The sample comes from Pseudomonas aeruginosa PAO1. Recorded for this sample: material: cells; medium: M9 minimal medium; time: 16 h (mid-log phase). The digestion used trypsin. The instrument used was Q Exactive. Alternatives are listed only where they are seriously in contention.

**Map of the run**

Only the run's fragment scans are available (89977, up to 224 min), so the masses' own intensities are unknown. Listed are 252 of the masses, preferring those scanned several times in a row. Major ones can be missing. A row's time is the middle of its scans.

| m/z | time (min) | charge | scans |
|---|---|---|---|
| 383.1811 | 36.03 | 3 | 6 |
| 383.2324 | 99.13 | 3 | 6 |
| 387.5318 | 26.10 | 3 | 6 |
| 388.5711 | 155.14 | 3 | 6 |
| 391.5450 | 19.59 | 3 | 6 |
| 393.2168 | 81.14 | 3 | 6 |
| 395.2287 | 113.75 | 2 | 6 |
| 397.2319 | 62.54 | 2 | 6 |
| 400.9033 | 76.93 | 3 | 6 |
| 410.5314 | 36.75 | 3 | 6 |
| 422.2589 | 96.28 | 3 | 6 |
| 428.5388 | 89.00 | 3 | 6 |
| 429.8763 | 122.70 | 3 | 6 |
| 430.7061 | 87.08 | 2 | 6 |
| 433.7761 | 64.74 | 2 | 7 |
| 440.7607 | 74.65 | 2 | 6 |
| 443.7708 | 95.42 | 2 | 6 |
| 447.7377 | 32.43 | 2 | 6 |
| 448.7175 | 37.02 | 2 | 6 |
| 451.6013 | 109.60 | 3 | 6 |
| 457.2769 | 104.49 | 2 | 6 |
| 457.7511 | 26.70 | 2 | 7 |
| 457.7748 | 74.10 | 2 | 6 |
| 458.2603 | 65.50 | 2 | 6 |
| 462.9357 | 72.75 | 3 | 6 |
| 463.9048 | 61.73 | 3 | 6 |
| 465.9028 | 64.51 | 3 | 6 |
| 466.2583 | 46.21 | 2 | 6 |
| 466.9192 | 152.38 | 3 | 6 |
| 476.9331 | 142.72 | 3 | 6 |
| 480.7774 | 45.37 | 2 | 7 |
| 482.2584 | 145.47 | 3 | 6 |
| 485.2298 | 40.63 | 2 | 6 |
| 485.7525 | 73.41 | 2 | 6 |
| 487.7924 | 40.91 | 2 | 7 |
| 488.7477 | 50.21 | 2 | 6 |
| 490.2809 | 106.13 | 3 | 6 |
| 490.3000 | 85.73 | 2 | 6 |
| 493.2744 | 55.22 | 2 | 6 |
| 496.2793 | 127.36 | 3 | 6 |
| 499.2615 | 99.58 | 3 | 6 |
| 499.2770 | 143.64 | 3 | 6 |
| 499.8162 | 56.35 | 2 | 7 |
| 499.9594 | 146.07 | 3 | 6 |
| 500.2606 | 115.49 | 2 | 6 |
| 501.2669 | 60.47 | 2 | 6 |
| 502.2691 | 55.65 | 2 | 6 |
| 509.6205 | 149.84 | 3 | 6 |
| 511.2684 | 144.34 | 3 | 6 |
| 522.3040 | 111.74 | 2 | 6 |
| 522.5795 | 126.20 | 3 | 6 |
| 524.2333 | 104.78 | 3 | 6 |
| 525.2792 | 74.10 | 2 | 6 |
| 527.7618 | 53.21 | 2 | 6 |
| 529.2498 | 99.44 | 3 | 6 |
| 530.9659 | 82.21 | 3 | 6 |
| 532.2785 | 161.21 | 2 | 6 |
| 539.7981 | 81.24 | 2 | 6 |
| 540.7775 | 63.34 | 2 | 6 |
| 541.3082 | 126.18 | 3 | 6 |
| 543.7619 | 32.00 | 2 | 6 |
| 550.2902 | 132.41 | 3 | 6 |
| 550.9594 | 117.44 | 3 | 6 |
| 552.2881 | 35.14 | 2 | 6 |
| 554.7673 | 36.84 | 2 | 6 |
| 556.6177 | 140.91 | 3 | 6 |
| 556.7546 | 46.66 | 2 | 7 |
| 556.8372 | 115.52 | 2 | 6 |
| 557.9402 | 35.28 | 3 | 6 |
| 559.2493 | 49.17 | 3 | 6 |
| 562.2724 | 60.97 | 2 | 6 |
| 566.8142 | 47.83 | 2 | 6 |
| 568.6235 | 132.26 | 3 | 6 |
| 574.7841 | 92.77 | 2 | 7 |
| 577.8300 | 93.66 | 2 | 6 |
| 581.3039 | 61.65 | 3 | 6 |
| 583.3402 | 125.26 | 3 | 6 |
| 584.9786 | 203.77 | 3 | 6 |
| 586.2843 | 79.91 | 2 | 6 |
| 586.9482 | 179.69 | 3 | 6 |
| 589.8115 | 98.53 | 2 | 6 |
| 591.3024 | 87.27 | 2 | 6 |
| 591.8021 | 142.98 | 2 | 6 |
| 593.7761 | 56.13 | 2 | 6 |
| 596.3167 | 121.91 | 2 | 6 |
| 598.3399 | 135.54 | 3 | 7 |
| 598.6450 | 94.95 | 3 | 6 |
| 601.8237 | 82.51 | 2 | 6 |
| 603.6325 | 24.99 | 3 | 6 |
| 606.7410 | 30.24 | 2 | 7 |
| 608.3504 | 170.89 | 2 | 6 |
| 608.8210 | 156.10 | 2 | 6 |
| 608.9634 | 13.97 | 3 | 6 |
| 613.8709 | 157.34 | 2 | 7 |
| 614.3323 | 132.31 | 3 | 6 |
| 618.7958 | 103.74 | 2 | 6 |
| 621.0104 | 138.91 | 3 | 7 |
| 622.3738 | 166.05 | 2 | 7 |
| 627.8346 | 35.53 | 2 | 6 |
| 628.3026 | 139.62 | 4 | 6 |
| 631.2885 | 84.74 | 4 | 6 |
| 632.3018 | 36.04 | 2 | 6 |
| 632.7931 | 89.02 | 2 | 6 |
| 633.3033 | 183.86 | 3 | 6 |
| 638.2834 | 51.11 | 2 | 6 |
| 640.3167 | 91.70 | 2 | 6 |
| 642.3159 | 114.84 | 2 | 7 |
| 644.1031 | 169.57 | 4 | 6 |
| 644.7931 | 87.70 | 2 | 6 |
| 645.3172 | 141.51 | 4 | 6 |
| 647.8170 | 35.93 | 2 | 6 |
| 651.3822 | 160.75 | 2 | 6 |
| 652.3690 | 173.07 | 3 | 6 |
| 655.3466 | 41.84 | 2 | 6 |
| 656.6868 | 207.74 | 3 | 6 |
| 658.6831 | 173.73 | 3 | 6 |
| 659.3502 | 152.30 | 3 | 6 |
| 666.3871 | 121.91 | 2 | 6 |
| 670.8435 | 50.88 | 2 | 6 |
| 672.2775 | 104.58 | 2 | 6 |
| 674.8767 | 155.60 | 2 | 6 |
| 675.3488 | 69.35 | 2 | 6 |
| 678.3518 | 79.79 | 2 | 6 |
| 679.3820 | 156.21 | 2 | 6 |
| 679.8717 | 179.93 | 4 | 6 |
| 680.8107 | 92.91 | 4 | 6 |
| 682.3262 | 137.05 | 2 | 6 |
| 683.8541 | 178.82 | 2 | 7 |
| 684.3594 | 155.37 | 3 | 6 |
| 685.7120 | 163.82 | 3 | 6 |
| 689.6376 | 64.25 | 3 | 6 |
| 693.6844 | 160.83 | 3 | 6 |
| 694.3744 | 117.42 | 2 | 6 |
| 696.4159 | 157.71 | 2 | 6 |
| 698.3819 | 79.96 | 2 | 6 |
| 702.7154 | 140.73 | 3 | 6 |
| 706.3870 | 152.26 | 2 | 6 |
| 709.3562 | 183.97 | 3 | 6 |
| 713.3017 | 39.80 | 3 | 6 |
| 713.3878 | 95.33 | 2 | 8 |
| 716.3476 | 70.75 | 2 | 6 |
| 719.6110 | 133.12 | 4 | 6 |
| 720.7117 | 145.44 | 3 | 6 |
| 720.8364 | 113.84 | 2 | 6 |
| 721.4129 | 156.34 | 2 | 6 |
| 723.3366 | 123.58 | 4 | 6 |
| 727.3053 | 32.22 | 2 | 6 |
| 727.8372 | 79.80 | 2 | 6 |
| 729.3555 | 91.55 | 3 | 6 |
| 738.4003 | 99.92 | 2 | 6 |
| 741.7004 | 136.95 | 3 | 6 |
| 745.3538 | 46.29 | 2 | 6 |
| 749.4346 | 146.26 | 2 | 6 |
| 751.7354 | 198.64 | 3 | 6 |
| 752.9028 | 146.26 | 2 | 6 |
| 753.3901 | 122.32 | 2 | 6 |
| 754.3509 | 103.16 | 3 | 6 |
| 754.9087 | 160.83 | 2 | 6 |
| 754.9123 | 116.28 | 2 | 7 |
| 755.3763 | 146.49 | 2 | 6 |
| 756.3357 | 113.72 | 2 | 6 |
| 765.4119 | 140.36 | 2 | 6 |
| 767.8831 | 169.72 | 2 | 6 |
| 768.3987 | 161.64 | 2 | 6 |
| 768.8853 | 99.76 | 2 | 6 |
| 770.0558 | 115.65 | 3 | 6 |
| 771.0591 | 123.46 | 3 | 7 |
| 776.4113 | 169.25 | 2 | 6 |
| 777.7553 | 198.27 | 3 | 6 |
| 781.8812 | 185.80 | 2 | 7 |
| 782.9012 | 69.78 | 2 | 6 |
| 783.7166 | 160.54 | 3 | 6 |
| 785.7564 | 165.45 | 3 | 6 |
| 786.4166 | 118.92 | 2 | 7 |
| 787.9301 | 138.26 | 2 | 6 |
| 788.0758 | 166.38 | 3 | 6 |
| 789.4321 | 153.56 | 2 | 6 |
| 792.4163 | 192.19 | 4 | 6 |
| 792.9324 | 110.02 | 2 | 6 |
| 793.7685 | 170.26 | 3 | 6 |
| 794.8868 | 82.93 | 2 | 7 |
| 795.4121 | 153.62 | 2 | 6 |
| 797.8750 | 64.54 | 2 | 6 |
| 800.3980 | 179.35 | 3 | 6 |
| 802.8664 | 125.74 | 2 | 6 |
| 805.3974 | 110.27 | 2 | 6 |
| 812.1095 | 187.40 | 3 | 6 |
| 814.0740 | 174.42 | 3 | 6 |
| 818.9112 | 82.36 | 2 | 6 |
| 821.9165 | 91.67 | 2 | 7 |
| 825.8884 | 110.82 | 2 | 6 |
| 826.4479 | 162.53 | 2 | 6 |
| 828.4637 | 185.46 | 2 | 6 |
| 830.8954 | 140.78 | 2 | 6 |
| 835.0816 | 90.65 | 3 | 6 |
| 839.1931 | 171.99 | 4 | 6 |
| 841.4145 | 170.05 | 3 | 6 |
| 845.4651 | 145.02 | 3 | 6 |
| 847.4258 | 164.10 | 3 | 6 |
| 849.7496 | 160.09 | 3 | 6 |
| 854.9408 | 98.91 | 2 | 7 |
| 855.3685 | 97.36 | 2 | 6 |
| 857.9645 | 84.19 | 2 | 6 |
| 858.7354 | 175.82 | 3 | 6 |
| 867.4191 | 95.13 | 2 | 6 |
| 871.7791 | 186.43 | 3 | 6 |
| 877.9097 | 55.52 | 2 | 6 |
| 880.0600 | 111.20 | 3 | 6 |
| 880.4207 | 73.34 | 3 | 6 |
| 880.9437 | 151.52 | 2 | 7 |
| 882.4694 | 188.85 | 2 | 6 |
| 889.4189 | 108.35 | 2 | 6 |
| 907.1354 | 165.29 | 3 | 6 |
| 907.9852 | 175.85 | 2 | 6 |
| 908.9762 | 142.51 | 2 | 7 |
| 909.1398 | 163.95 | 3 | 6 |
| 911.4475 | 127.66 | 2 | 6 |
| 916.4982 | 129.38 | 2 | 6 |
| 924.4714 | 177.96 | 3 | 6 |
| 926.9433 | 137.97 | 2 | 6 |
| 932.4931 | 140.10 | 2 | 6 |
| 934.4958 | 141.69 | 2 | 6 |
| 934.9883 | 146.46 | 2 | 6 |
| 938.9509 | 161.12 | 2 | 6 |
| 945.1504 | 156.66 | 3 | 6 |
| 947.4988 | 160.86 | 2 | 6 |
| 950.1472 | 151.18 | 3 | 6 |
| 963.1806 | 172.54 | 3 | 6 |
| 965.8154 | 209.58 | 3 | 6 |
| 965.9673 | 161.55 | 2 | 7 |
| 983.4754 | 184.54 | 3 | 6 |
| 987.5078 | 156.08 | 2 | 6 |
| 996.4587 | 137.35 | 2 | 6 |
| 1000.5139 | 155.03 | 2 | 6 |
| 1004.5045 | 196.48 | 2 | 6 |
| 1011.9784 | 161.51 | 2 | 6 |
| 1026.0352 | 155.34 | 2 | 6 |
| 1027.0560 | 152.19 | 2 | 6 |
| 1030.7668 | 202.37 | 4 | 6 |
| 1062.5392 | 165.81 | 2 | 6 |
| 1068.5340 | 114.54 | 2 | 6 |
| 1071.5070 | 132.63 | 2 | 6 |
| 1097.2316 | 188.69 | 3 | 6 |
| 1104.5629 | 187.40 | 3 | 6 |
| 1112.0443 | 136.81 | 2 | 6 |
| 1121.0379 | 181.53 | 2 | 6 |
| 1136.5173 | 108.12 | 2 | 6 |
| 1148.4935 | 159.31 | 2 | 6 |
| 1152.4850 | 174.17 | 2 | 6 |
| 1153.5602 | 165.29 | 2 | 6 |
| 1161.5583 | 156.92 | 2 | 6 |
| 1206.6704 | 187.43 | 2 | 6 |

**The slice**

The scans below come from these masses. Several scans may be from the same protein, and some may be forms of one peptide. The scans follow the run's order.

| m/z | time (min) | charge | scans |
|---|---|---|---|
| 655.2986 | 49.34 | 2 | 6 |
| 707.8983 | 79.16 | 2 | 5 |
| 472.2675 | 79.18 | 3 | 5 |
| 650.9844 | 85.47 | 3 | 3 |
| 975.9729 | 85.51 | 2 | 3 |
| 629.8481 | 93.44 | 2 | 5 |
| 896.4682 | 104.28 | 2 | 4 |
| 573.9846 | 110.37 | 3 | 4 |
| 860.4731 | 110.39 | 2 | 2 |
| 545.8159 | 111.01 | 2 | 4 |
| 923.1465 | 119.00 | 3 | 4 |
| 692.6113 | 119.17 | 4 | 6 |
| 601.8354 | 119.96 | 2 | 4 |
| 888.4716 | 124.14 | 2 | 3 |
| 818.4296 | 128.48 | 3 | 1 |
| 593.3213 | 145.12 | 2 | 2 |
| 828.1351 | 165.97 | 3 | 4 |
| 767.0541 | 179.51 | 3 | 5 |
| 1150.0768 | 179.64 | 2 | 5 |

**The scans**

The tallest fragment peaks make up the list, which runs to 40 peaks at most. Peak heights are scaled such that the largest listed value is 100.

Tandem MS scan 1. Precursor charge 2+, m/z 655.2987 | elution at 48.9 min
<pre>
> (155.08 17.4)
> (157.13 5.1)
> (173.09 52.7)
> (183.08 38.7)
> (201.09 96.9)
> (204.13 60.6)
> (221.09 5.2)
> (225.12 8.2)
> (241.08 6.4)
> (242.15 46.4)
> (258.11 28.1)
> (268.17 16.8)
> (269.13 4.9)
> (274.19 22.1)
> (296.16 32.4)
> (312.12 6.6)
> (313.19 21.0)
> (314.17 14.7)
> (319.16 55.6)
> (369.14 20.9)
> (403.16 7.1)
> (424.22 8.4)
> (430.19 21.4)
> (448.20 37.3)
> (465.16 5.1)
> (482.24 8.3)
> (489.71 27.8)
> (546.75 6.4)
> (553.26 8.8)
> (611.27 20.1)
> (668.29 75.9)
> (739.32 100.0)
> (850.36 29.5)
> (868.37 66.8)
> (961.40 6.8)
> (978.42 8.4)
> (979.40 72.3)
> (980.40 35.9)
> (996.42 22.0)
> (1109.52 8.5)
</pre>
Plausible peptides: {"EALQEAGYEDGK": "99%"}
Peak identities: 173.09 is a2, 183.08 is b2-H2O, 201.09 is b2, 204.13 is y2, 221.09 is int(GY), 242.15 is int(LQ), 258.11 is int(QE), 296.16 is b3-H2O, 313.19 is int(ALQ), 314.17 is b3, 319.16 is y3, 424.22 is b4-H2O, 430.19 is y4-H2O, 448.20 is y4, 465.16 is int(GYED), 489.71 is y9-H2O++, 553.26 is b5-H2O, 611.27 is y5, 668.29 is y6, 739.32 is y7, 850.36 is y8-H2O, 868.37 is y8, 978.42 is y9-H2O, 979.40 is y9-NH3, 996.42 is y9

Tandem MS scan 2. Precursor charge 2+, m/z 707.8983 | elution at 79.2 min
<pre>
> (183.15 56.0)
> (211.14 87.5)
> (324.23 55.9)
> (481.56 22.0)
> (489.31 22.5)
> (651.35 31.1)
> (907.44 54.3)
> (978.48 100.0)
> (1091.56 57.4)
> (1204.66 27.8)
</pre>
Plausible peptides: {"IPLIASDTDSVKR": "99%"}
Peak identities: 183.15 is a2, 211.14 is b2, 324.23 is b3, 489.31 is y4, 651.35 is y12++, 907.44 is y8, 978.48 is y9, 1091.56 is y10, 1204.66 is y11

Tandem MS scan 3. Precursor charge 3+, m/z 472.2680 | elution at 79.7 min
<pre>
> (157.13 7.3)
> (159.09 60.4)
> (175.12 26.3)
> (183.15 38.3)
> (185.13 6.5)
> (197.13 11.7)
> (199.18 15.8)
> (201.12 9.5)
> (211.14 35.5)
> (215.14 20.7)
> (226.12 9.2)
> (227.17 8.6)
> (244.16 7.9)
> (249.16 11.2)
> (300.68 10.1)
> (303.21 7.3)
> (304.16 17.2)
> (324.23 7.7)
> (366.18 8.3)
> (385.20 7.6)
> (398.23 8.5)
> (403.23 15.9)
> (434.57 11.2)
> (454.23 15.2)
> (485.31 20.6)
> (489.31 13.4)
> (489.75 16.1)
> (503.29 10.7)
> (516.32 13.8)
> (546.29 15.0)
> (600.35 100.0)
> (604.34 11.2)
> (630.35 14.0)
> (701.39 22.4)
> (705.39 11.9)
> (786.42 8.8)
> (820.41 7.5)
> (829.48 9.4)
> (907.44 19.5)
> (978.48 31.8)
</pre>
Same neutral mass as scan 2, in a different charge state. Shared peaks include that scan's b2, b3, y4, y8 and y9.
Plausible peptides: {"IPLIASDTDSVKR": "99%"}
Peak identities: 175.12 is y1, 183.15 is a2, 211.14 is b2, 303.21 is y2, 324.23 is b3, 434.57 is y12+++, 454.23 is y8++, 489.31 is y4, 489.75 is y9++, 546.29 is y10++, 604.34 is y5, 705.39 is y6, 820.41 is y7, 907.44 is y8, 978.48 is y9

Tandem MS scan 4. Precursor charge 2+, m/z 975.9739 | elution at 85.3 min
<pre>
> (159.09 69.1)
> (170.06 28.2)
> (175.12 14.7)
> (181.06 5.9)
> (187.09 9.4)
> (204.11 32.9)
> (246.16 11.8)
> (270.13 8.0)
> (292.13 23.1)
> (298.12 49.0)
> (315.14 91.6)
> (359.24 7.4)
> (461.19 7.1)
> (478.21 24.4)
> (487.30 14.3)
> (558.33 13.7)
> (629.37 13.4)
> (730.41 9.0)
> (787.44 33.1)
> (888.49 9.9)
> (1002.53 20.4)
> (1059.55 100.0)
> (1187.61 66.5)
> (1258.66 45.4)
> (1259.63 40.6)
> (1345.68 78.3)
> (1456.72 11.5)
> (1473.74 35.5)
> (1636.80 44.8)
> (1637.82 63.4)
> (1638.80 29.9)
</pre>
Plausible peptides: {"WQYQSAQGNTGTAAQIAR": "99%"}
Peak identities: 159.09 is imm(W), 175.12 is y1, 246.16 is y2, 292.13 is int(QY), 298.12 is b2-NH3, 315.14 is b2, 359.24 is y3, 461.19 is b3-NH3, 478.21 is b3, 487.30 is y4, 558.33 is y5, 629.37 is y6, 730.41 is y7, 787.44 is y8, 888.49 is y9, 1002.53 is y10, 1059.55 is y11, 1187.61 is y12, 1258.66 is y13, 1345.68 is y14, 1456.72 is y15-NH3, 1473.74 is y15, 1636.80 is y16

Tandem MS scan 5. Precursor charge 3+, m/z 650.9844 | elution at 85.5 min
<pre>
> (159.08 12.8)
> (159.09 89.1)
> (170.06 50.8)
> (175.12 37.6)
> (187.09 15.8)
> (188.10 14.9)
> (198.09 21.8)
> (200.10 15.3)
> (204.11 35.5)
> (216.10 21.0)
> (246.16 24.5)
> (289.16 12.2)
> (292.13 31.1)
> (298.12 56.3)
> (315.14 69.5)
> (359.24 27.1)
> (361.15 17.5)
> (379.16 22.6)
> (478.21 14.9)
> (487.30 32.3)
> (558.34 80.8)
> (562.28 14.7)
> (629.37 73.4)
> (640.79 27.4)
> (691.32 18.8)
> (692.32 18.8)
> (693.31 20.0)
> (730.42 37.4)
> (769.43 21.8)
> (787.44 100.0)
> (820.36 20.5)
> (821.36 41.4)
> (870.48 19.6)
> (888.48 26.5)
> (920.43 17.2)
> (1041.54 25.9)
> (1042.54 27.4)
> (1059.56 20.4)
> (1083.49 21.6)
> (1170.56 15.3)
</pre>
Same neutral mass as scan 4, at another charge and at about the same time. The peaks in common include scan 4's y3, y4, y5, y6, y7, y8, y9 and y11.
Plausible peptides: {"WQYQSAQGNTGTAAQIAR": "99%"}
Peak identities: 159.08 is int(SA), 159.09 is imm(W), 175.12 is y1, 188.10 is int(QS-CO), 198.09 is int(QS-H2O), 200.10 is int(AQ), 216.10 is int(QS), 246.16 is y2, 292.13 is int(QY), 298.12 is b2-NH3, 315.14 is b2, 359.24 is y3, 361.15 is int(YQS-H2O), 379.16 is int(YQS), 478.21 is b3, 487.30 is y4, 558.34 is y5, 629.37 is y6, 730.42 is y7, 769.43 is y8-H2O, 787.44 is y8, 870.48 is y9-H2O, 888.48 is y9, 1041.54 is y11-H2O, 1042.54 is y11-NH3, 1059.56 is y11

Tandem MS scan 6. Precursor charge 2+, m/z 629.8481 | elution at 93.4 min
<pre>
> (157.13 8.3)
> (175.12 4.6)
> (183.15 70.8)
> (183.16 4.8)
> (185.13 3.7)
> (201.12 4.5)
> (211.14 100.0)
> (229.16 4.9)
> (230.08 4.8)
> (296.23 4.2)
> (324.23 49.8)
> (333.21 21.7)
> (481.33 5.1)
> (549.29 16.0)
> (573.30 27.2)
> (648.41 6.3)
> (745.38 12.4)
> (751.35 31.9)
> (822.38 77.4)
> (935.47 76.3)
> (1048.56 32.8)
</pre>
Against scan 2, this peptide measures about 156.10 Da lighter. Shared peaks include that scan's b2 and b3. Moved by the same mass: scan 2's y4 to 333.21 (y3 here), y8 to 751.35 (y7 here), y9 to 822.38 (y8 here), y10 to 935.47 (y9 here), y11 to 1048.56 (y10 here).
Plausible peptides: {"IPLIASDTDSVK": "99%"}
Peak identities: 157.13 is int(IA-CO), 183.15 is a2, 185.13 is int(IA), 211.14 is b2, 229.16 is y2-NH3, 296.23 is a3, 324.23 is b3, 333.21 is y3, 549.29 is y5, 573.30 is y11++, 751.35 is y7, 822.38 is y8, 935.47 is y9, 1048.56 is y10

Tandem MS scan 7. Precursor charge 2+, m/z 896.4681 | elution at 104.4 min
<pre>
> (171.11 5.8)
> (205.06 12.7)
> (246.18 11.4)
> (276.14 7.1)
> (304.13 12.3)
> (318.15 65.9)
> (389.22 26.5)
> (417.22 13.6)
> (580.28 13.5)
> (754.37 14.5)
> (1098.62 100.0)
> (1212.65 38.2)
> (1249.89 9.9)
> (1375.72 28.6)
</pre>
Plausible peptides: {"IGM[Oxidation]VYNPGEANSVVVVK": "90%"}
Peak identities: 171.11 is b2, 205.06 is int(GM[Oxidation]), 246.18 is y2, 304.13 is int(GM[Oxidation]V), 318.15 is b3, 389.22 is a4, 417.22 is b4, 580.28 is b5, 1098.62 is y11, 1212.65 is y12, 1375.72 is y13

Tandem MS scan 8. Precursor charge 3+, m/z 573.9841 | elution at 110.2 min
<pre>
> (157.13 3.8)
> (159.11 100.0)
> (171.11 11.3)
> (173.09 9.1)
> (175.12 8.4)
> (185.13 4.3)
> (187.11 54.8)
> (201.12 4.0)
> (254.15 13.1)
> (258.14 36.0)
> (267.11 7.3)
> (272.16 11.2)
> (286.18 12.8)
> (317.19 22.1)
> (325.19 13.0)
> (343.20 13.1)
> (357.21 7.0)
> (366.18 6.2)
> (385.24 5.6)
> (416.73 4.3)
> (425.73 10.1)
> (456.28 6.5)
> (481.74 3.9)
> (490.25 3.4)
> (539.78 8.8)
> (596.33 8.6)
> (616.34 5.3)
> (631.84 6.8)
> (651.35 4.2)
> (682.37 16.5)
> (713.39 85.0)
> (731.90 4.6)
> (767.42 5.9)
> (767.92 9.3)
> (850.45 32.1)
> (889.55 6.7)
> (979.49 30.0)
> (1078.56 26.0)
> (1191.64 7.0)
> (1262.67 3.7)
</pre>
Plausible peptides: {"SVAVTAIVEHPALDAAR": "99%"}
Peak identities: 157.13 is int(AI-CO), 159.11 is a2, 171.11 is int(VA), 173.09 is int(TA), 175.12 is y1, 185.13 is int(AI), 187.11 is b2, 201.12 is int(VT), 254.15 is int(AVT-H2O), 258.14 is b3, 267.11 is int(EH), 272.16 is int(AVT), 286.18 is int(TAI), 317.19 is y3, 343.20 is int(AVTA), 366.18 is int(VEH), 385.24 is int(VTAI), 416.73 is y8-H2O++, 425.73 is y8++, 490.25 is y9++, 539.78 is y10++, 596.33 is y11++, 616.34 is y6, 631.84 is y12++, 682.37 is y13++, 713.39 is y7, 731.90 is y14++, 767.42 is y15++, 767.92 is y15++ M+1, 850.45 is y8, 979.49 is y9, 1078.56 is y10, 1191.64 is y11, 1262.67 is y12

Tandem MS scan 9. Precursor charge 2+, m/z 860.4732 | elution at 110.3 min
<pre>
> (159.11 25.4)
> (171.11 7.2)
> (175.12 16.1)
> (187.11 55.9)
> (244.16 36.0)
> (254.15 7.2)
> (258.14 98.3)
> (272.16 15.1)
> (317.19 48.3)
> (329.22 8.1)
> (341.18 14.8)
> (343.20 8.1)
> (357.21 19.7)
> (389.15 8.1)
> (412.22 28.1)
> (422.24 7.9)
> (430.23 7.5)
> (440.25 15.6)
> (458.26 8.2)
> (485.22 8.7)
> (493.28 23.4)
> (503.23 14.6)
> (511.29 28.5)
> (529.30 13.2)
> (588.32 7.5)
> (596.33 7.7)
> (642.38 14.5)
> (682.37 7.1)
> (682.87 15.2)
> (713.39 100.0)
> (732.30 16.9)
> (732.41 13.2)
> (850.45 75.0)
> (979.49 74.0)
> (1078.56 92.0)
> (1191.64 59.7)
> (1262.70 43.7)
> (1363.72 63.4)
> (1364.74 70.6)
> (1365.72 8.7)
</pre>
Same neutral mass as scan 8, in a different charge state and at about the same time. Shared peaks include scan 8's y7, y8, y9, y10, y11, y11++, y12 and y13++.
Plausible peptides: {"SVAVTAIVEHPALDAAR": "99%"}
Peak identities: 159.11 is a2, 171.11 is int(VA), 175.12 is y1, 187.11 is b2, 254.15 is int(AVT-H2O), 258.14 is b3, 272.16 is int(AVT), 317.19 is y3, 329.22 is a4, 343.20 is int(AVTA), 357.21 is b4, 440.25 is b5-H2O, 458.26 is b5, 511.29 is b6-H2O, 529.30 is b6, 588.32 is b12++, 596.33 is y11++, 642.38 is b7, 682.37 is y13++, 713.39 is y7, 850.45 is y8, 979.49 is y9, 1078.56 is y10, 1191.64 is y11, 1262.70 is y12, 1363.72 is y13, 1364.74 is y13 M+1

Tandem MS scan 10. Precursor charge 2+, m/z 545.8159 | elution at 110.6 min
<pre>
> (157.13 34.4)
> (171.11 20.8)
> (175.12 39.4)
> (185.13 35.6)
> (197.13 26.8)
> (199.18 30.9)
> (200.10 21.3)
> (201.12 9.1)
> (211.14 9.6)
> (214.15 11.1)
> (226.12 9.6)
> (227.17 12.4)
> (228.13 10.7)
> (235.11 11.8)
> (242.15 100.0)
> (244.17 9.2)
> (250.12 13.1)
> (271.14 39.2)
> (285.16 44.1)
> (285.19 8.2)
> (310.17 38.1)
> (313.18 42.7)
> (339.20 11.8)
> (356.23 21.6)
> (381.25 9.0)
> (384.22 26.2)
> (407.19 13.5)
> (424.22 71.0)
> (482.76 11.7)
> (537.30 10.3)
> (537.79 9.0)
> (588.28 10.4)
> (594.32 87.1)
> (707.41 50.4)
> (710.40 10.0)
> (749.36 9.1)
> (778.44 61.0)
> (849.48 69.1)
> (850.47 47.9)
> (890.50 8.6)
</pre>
Plausible peptides: {"GAIAALGINYK": "99%"}
Peak identities: 157.13 is int(AI-CO), 171.11 is int(LG), 185.13 is int(AI), 214.15 is a3, 228.13 is int(IN), 242.15 is b3, 285.16 is int(GIN), 310.17 is y2, 313.18 is b4, 356.23 is a5, 384.22 is b5, 407.19 is y3-NH3, 424.22 is y3, 537.30 is y4, 594.32 is y5, 707.41 is y6, 778.44 is y7, 849.48 is y8

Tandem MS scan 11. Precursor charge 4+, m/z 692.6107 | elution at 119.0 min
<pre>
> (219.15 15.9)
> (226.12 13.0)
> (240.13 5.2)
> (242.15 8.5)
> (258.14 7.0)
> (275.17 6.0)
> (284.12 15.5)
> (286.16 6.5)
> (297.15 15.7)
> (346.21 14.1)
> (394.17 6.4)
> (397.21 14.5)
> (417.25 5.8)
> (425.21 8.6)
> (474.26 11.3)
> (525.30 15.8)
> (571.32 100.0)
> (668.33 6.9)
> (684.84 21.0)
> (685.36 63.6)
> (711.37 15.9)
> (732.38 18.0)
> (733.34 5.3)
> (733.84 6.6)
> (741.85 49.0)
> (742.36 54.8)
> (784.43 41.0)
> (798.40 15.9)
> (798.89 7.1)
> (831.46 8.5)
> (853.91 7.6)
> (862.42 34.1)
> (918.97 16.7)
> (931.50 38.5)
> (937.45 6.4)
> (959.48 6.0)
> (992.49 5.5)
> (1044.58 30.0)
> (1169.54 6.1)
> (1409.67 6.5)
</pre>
Plausible peptides: {"GEKPGEIKPETSDNLQLFVNPGAAQK": "99%"}
Peak identities: 226.12 is b5-H2O++, 242.15 is int(LQ), 258.14 is y2-NH3, 275.17 is y2, 284.12 is int(PGE), 286.16 is y6++, 297.15 is b3-H2O, 346.21 is y3, 397.21 is int(PGEI), 417.25 is y4, 425.21 is int(PGAAQ), 474.26 is y5, 525.30 is int(PGEIK), 571.32 is y6, 668.33 is y7-NH3, 684.84 is b13++, 685.36 is y7, 711.37 is b7, 733.34 is b14-NH3++, 733.84 is b14-NH3++ M+1, 741.85 is b14++, 742.36 is b14++ M+1, 784.43 is y8, 798.40 is b15++, 853.91 is b16-NH3++, 862.42 is b16++, 918.97 is b17++, 931.50 is y9, 1044.58 is y10

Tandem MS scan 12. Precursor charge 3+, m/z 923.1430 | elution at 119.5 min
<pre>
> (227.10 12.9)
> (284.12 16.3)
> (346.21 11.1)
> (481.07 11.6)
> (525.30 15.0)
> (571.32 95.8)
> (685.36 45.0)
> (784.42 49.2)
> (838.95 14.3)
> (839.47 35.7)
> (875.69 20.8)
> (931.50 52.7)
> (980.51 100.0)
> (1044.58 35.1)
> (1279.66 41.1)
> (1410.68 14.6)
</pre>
Same neutral mass as scan 11, in a different charge state and at about the same time. The peaks in common include scan 11's y3, y6, y7, y8, y9 and y10.
Plausible peptides: {"GEKPGEIKPETSDNLQLFVNPGAAQK": "90%"}
Peak identities: 227.10 is int(PE), 284.12 is int(PGE), 346.21 is y3, 525.30 is int(PGEIK), 571.32 is y6, 685.36 is y7, 784.42 is y8, 839.47 is b8, 931.50 is y9, 1044.58 is y10

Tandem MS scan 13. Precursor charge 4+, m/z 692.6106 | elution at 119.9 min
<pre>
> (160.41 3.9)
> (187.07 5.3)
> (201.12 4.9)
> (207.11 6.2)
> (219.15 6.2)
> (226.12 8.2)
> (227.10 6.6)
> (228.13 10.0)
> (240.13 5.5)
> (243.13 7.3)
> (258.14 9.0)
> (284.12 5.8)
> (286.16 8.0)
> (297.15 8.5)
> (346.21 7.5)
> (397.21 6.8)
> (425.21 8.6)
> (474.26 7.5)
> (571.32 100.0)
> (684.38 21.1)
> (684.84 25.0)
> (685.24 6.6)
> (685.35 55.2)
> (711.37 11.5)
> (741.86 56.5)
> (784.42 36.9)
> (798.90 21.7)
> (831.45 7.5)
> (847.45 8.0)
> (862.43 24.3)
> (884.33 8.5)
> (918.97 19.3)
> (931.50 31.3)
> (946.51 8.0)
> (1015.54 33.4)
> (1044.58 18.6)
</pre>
Same precursor as scan 11. The peaks in common include that scan's b17++, y3, y5, y6, y6++, y7, y9 and y10.
Plausible peptides: {"GEKPGEIKPETSDNLQLFVNPGAAQK": "90%"}
Peak identities: 187.07 is b2, 226.12 is b5-H2O++, 227.10 is int(PE), 228.13 is int(NL), 243.13 is int(EI), 258.14 is y2-NH3, 284.12 is int(PGE), 286.16 is y6++, 297.15 is b3-H2O, 346.21 is y3, 425.21 is int(PGAAQ), 474.26 is y5, 571.32 is y6, 685.35 is y7, 711.37 is b7, 741.86 is b14++, 862.43 is b16++, 918.97 is b17++, 931.50 is y9, 1044.58 is y10

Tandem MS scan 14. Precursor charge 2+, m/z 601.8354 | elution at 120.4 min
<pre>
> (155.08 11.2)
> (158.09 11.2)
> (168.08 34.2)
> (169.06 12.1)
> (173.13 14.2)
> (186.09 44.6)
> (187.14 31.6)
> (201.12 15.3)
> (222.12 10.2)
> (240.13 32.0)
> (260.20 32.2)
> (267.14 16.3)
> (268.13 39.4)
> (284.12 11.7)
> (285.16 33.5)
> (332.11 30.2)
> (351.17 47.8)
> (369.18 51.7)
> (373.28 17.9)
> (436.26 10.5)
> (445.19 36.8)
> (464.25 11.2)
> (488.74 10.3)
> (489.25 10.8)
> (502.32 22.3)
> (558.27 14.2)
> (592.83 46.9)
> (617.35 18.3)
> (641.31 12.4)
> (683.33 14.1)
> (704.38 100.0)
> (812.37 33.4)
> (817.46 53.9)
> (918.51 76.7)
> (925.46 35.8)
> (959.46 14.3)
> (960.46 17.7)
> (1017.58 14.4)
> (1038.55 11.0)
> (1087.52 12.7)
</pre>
Plausible peptides: {"QGVTLSDELLK": "99%"}
Peak identities: 158.09 is a2, 168.08 is b2-H2O, 169.06 is b2-NH3, 173.13 is int(VT-CO), 186.09 is b2, 201.12 is int(VT), 260.20 is y2, 267.14 is b3-H2O, 268.13 is b3-NH3, 285.16 is b3, 332.11 is int(SDE), 369.18 is b4-NH3, 373.28 is y3, 445.19 is int(LSDE), 502.32 is y4, 592.83 is precursor-H2O++, 617.35 is y5, 683.33 is b7-H2O, 704.38 is y6, 812.37 is b8-H2O, 817.46 is y7, 918.51 is y8, 925.46 is b9-H2O, 1017.58 is y9, 1038.55 is b10-H2O

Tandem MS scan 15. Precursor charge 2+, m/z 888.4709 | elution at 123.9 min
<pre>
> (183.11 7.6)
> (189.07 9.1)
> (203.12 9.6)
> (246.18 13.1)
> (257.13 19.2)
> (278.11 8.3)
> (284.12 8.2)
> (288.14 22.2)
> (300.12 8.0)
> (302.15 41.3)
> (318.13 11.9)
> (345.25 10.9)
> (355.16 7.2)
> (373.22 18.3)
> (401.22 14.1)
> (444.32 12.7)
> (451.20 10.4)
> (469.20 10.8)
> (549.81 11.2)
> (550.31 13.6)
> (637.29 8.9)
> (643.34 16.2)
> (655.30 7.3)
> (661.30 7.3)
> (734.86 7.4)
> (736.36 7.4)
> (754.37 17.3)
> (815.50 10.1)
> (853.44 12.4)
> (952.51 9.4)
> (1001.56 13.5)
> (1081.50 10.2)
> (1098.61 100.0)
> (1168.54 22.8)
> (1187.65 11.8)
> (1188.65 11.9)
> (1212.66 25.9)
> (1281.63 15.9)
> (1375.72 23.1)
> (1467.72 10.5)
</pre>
Against scan 7, this peptide measures about 15.99 Da lighter. Shared peaks include scan 7's y2, y11, y12 and y13. Moved by the same mass: that scan's b3 to 302.15, b4 to 401.22.
Plausible peptides: {"IGMVYNPGEANSVVVVK": "99%"}
Peak identities: 189.07 is int(GM), 246.18 is y2, 278.11 is int(YN), 284.12 is int(PGE), 288.14 is int(GMV), 302.15 is b3, 345.25 is y3, 355.16 is int(PGEA), 373.22 is a4, 401.22 is b4, 444.32 is y4, 451.20 is int(GMVY), 469.20 is int(PGEAN), 549.81 is y11++, 550.31 is y11++ M+1, 661.30 is b6-NH3, 815.50 is y8, 1001.56 is y10, 1098.61 is y11, 1212.66 is y12, 1375.72 is y13

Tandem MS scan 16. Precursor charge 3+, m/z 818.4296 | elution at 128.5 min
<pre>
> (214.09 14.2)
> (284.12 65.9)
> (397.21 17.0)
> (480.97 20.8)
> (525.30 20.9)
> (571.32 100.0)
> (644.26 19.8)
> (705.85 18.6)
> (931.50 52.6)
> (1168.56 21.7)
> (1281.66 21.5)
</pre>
Against scan 13, this peptide measures about 314.15 Da lighter. The peaks in common include that scan's y6 and y9. Moved by the same mass: that scan's b7 to 397.21 (b4 here).
Plausible peptides: {"PGEIKPETSDNLQLFVNPGAAQK": "90%"}
Peak identities: 284.12 is b3, 397.21 is b4, 525.30 is b5, 571.32 is y6, 644.26 is int(PETSDN), 931.50 is y9, 1168.56 is b11

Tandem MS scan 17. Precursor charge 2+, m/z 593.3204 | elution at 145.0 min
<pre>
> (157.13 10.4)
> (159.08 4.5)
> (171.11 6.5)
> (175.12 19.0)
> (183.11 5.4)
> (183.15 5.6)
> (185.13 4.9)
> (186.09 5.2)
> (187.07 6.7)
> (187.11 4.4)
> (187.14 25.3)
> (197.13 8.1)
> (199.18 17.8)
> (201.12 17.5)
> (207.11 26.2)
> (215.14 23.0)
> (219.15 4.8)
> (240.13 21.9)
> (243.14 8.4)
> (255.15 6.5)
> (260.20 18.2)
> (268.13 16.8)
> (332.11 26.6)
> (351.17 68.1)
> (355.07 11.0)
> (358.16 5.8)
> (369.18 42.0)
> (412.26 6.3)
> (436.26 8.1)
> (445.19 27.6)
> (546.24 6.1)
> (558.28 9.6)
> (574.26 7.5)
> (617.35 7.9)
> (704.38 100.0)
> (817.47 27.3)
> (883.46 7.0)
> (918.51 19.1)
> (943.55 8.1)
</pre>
Against scan 14, the neutral mass is about 17.03 Da lighter. The peaks in common include scan 14's y2, y5, y6, y7 and y8. Shifted by that mass: scan 14's b3 to 268.13.
Plausible peptides: {"[Gln->pyro-Glu]-QGVTLSDELLK": "99%"}
Peak identities: 183.11 is int(VT-H2O), 187.14 is int(TL-CO), 197.13 is int(TL-H2O), 201.12 is int(VT), 215.14 is int(TL), 240.13 is a3, 243.14 is int(EL), 260.20 is y2, 268.13 is b3, 332.11 is int(SDE), 351.17 is b4-H2O, 358.16 is int(DEL), 369.18 is b4, 445.19 is int(LSDE), 617.35 is y5, 704.38 is y6, 817.47 is y7, 918.51 is y8

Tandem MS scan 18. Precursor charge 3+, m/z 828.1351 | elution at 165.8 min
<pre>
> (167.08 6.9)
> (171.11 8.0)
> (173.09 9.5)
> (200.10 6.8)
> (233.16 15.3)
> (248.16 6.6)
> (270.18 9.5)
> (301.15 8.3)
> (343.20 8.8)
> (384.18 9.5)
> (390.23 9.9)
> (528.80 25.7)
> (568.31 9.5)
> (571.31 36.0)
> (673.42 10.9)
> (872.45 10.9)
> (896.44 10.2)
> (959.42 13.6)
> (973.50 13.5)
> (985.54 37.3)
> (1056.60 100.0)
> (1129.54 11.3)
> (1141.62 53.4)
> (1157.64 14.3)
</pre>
Plausible peptides: {"FIGDKPDVIVGIATPSAQALVAATK": "90%"}
Peak identities: 171.11 is int(IG), 173.09 is int(AT), 200.10 is int(AQ), 233.16 is a2, 248.16 is y2, 270.18 is int(IVG), 301.15 is int(GDK), 343.20 is int(GIAT), 384.18 is int(PSAQ), 390.23 is y4, 528.80 is y11++, 568.31 is int(PSAQAL), 571.31 is b11++, 673.42 is y7, 872.45 is b8, 985.54 is b9, 1056.60 is y11, 1141.62 is b11, 1157.64 is y12

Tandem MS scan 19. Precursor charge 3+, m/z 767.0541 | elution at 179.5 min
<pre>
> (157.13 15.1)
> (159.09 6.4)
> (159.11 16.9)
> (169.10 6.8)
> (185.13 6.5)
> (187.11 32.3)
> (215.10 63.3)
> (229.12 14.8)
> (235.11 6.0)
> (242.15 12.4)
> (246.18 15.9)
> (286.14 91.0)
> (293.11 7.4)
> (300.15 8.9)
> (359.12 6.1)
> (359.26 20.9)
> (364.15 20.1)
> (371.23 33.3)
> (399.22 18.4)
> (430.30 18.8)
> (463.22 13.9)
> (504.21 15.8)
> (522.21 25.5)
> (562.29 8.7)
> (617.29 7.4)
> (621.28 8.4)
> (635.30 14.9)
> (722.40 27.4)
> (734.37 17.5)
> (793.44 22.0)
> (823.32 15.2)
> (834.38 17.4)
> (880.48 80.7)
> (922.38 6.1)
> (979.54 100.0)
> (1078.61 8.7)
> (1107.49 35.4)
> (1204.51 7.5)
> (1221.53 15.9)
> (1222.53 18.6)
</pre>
Plausible peptides: {"VDAIYTNTDNNVVSAYEALVK": "99%"}
Peak identities: 157.13 is int(AI-CO), 185.13 is int(AI), 187.11 is a2, 215.10 is b2, 235.11 is int(AY), 246.18 is y2, 286.14 is b3, 293.11 is int(YE), 300.15 is int(DAI), 359.26 is y3, 364.15 is int(AYE), 371.23 is a4, 399.22 is b4, 430.30 is y4, 463.22 is int(DAIY), 562.29 is b5, 722.40 is y6, 793.44 is y7, 880.48 is y8, 979.54 is y9, 1078.61 is y10, 1107.49 is b10, 1204.51 is b11-NH3, 1221.53 is b11, 1222.53 is b11 M+1

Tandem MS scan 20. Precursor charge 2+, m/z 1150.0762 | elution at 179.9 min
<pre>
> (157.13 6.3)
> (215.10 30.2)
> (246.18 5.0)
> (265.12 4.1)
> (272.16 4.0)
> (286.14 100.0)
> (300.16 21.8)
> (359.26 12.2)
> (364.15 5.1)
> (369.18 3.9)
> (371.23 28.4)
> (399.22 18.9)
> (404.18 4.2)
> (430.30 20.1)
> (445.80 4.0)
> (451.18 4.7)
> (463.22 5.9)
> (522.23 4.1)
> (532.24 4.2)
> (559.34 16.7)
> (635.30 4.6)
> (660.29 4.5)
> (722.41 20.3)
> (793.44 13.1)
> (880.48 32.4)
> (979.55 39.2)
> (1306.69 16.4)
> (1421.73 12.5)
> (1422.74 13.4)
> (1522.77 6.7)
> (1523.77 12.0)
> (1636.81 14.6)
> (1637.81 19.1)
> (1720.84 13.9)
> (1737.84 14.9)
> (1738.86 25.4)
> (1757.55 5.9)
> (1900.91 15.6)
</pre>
Same neutral mass as scan 19, at another charge and at about the same time. Shared peaks include that scan's b4, y2, y3, y4, y6, y7, y8 and y9.
Plausible peptides: {"VDAIYTNTDNNVVSAYEALVK": "99%"}
Peak identities: 215.10 is b2, 246.18 is y2, 265.12 is int(YT), 286.14 is b3, 300.16 is int(DAI), 359.26 is y3, 364.15 is int(AYE), 371.23 is a4, 399.22 is b4, 430.30 is y4, 451.18 is int(SAYE), 463.22 is int(DAIY), 559.34 is y5, 722.41 is y6, 793.44 is y7, 880.48 is y8, 979.55 is y9, 1306.69 is y12, 1421.73 is y13, 1522.77 is y14, 1523.77 is y14 M+1, 1636.81 is y15, 1637.81 is y15 M+1, 1720.84 is y16-NH3, 1900.91 is y17

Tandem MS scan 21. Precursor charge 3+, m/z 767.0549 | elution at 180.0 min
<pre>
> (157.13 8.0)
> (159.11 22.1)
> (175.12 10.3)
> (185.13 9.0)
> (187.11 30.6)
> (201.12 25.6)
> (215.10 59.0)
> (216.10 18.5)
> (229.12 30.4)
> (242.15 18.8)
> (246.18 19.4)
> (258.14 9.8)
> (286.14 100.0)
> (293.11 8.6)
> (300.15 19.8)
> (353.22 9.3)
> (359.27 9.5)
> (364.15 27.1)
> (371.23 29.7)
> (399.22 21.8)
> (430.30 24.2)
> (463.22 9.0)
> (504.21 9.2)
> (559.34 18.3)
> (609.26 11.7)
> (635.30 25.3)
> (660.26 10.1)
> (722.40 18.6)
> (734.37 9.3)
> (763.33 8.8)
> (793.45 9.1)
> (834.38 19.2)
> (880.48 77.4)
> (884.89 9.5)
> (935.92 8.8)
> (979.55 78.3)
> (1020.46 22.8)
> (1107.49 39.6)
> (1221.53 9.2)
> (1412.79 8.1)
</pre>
The same precursor as scan 19. The peaks in common include scan 19's b11, y2, y3, y4, y6, y7, y8 and y9.
Plausible peptides: {"VDAIYTNTDNNVVSAYEALVK": "99%"}
Peak identities: 157.13 is int(AI-CO), 185.13 is int(AI), 187.11 is a2, 215.10 is b2, 216.10 is int(TN), 246.18 is y2, 258.14 is a3, 286.14 is b3, 293.11 is int(YE), 300.15 is int(DAI), 359.27 is y3, 364.15 is int(AYE), 371.23 is a4, 399.22 is b4, 430.30 is y4, 463.22 is int(DAIY), 559.34 is y5, 722.40 is y6, 793.45 is y7, 880.48 is y8, 979.55 is y9, 1107.49 is b10, 1221.53 is b11

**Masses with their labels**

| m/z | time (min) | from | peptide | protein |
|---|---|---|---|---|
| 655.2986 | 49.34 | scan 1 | EALQEAGYEDGK | ABC transporter substrate-binding protein (Q9HXG8) |
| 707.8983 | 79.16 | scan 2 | IPLIASDTDSVKR | ABC transporter substrate-binding protein (Q9HXG8) |
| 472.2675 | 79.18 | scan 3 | IPLIASDTDSVKR | ABC transporter substrate-binding protein (Q9HXG8) |
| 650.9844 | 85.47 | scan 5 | WQYQSAQGNTGTAAQIAR | ABC transporter substrate-binding protein (Q9HXG8) |
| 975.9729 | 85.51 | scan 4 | WQYQSAQGNTGTAAQIAR | ABC transporter substrate-binding protein (Q9HXG8) |
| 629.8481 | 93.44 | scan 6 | IPLIASDTDSVK | ABC transporter substrate-binding protein (Q9HXG8) |
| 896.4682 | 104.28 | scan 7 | IGM[Oxidation]VYNPGEANSVVVVK | ABC transporter substrate-binding protein (Q9HXG8) |
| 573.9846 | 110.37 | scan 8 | SVAVTAIVEHPALDAAR | ABC transporter substrate-binding protein (Q9HXG8) |
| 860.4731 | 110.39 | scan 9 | SVAVTAIVEHPALDAAR | ABC transporter substrate-binding protein (Q9HXG8) |
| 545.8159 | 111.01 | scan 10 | GAIAALGINYK | ABC transporter substrate-binding protein (Q9HXG8) |
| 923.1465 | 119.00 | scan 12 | GEKPGEIKPETSDNLQLFVNPGAAQK | ABC transporter substrate-binding protein (Q9HXG8) |
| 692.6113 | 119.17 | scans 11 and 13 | GEKPGEIKPETSDNLQLFVNPGAAQK | ABC transporter substrate-binding protein (Q9HXG8) |
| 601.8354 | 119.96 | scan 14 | QGVTLSDELLK | ABC transporter substrate-binding protein (Q9HXG8) |
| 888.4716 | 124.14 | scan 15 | IGMVYNPGEANSVVVVK | ABC transporter substrate-binding protein (Q9HXG8) |
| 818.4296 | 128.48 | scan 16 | PGEIKPETSDNLQLFVNPGAAQK | ABC transporter substrate-binding protein (Q9HXG8) |
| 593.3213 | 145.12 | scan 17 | [Gln->pyro-Glu]-QGVTLSDELLK | ABC transporter substrate-binding protein (Q9HXG8) |
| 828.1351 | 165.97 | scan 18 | FIGDKPDVIVGIATPSAQALVAATK | ABC transporter substrate-binding protein (Q9HXG8) |
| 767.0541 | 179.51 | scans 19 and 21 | VDAIYTNTDNNVVSAYEALVK | ABC transporter substrate-binding protein (Q9HXG8) |
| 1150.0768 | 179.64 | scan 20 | VDAIYTNTDNNVVSAYEALVK | ABC transporter substrate-binding protein (Q9HXG8) |

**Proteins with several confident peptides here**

- Scans 1, 2, 3, 4, 5, 6, 7, 8, 9, 10, 11, 12, 13, 14, 15, 16, 17, 18, 19, 20 and 21: 12 peptides of ABC transporter substrate-binding protein (PA3836, Q9HXG8). These scans cover residues 32-48, 53-64, 68-85, 87-111, 165-181, 216-236, 243-266 and 282-318 of its 325 residues.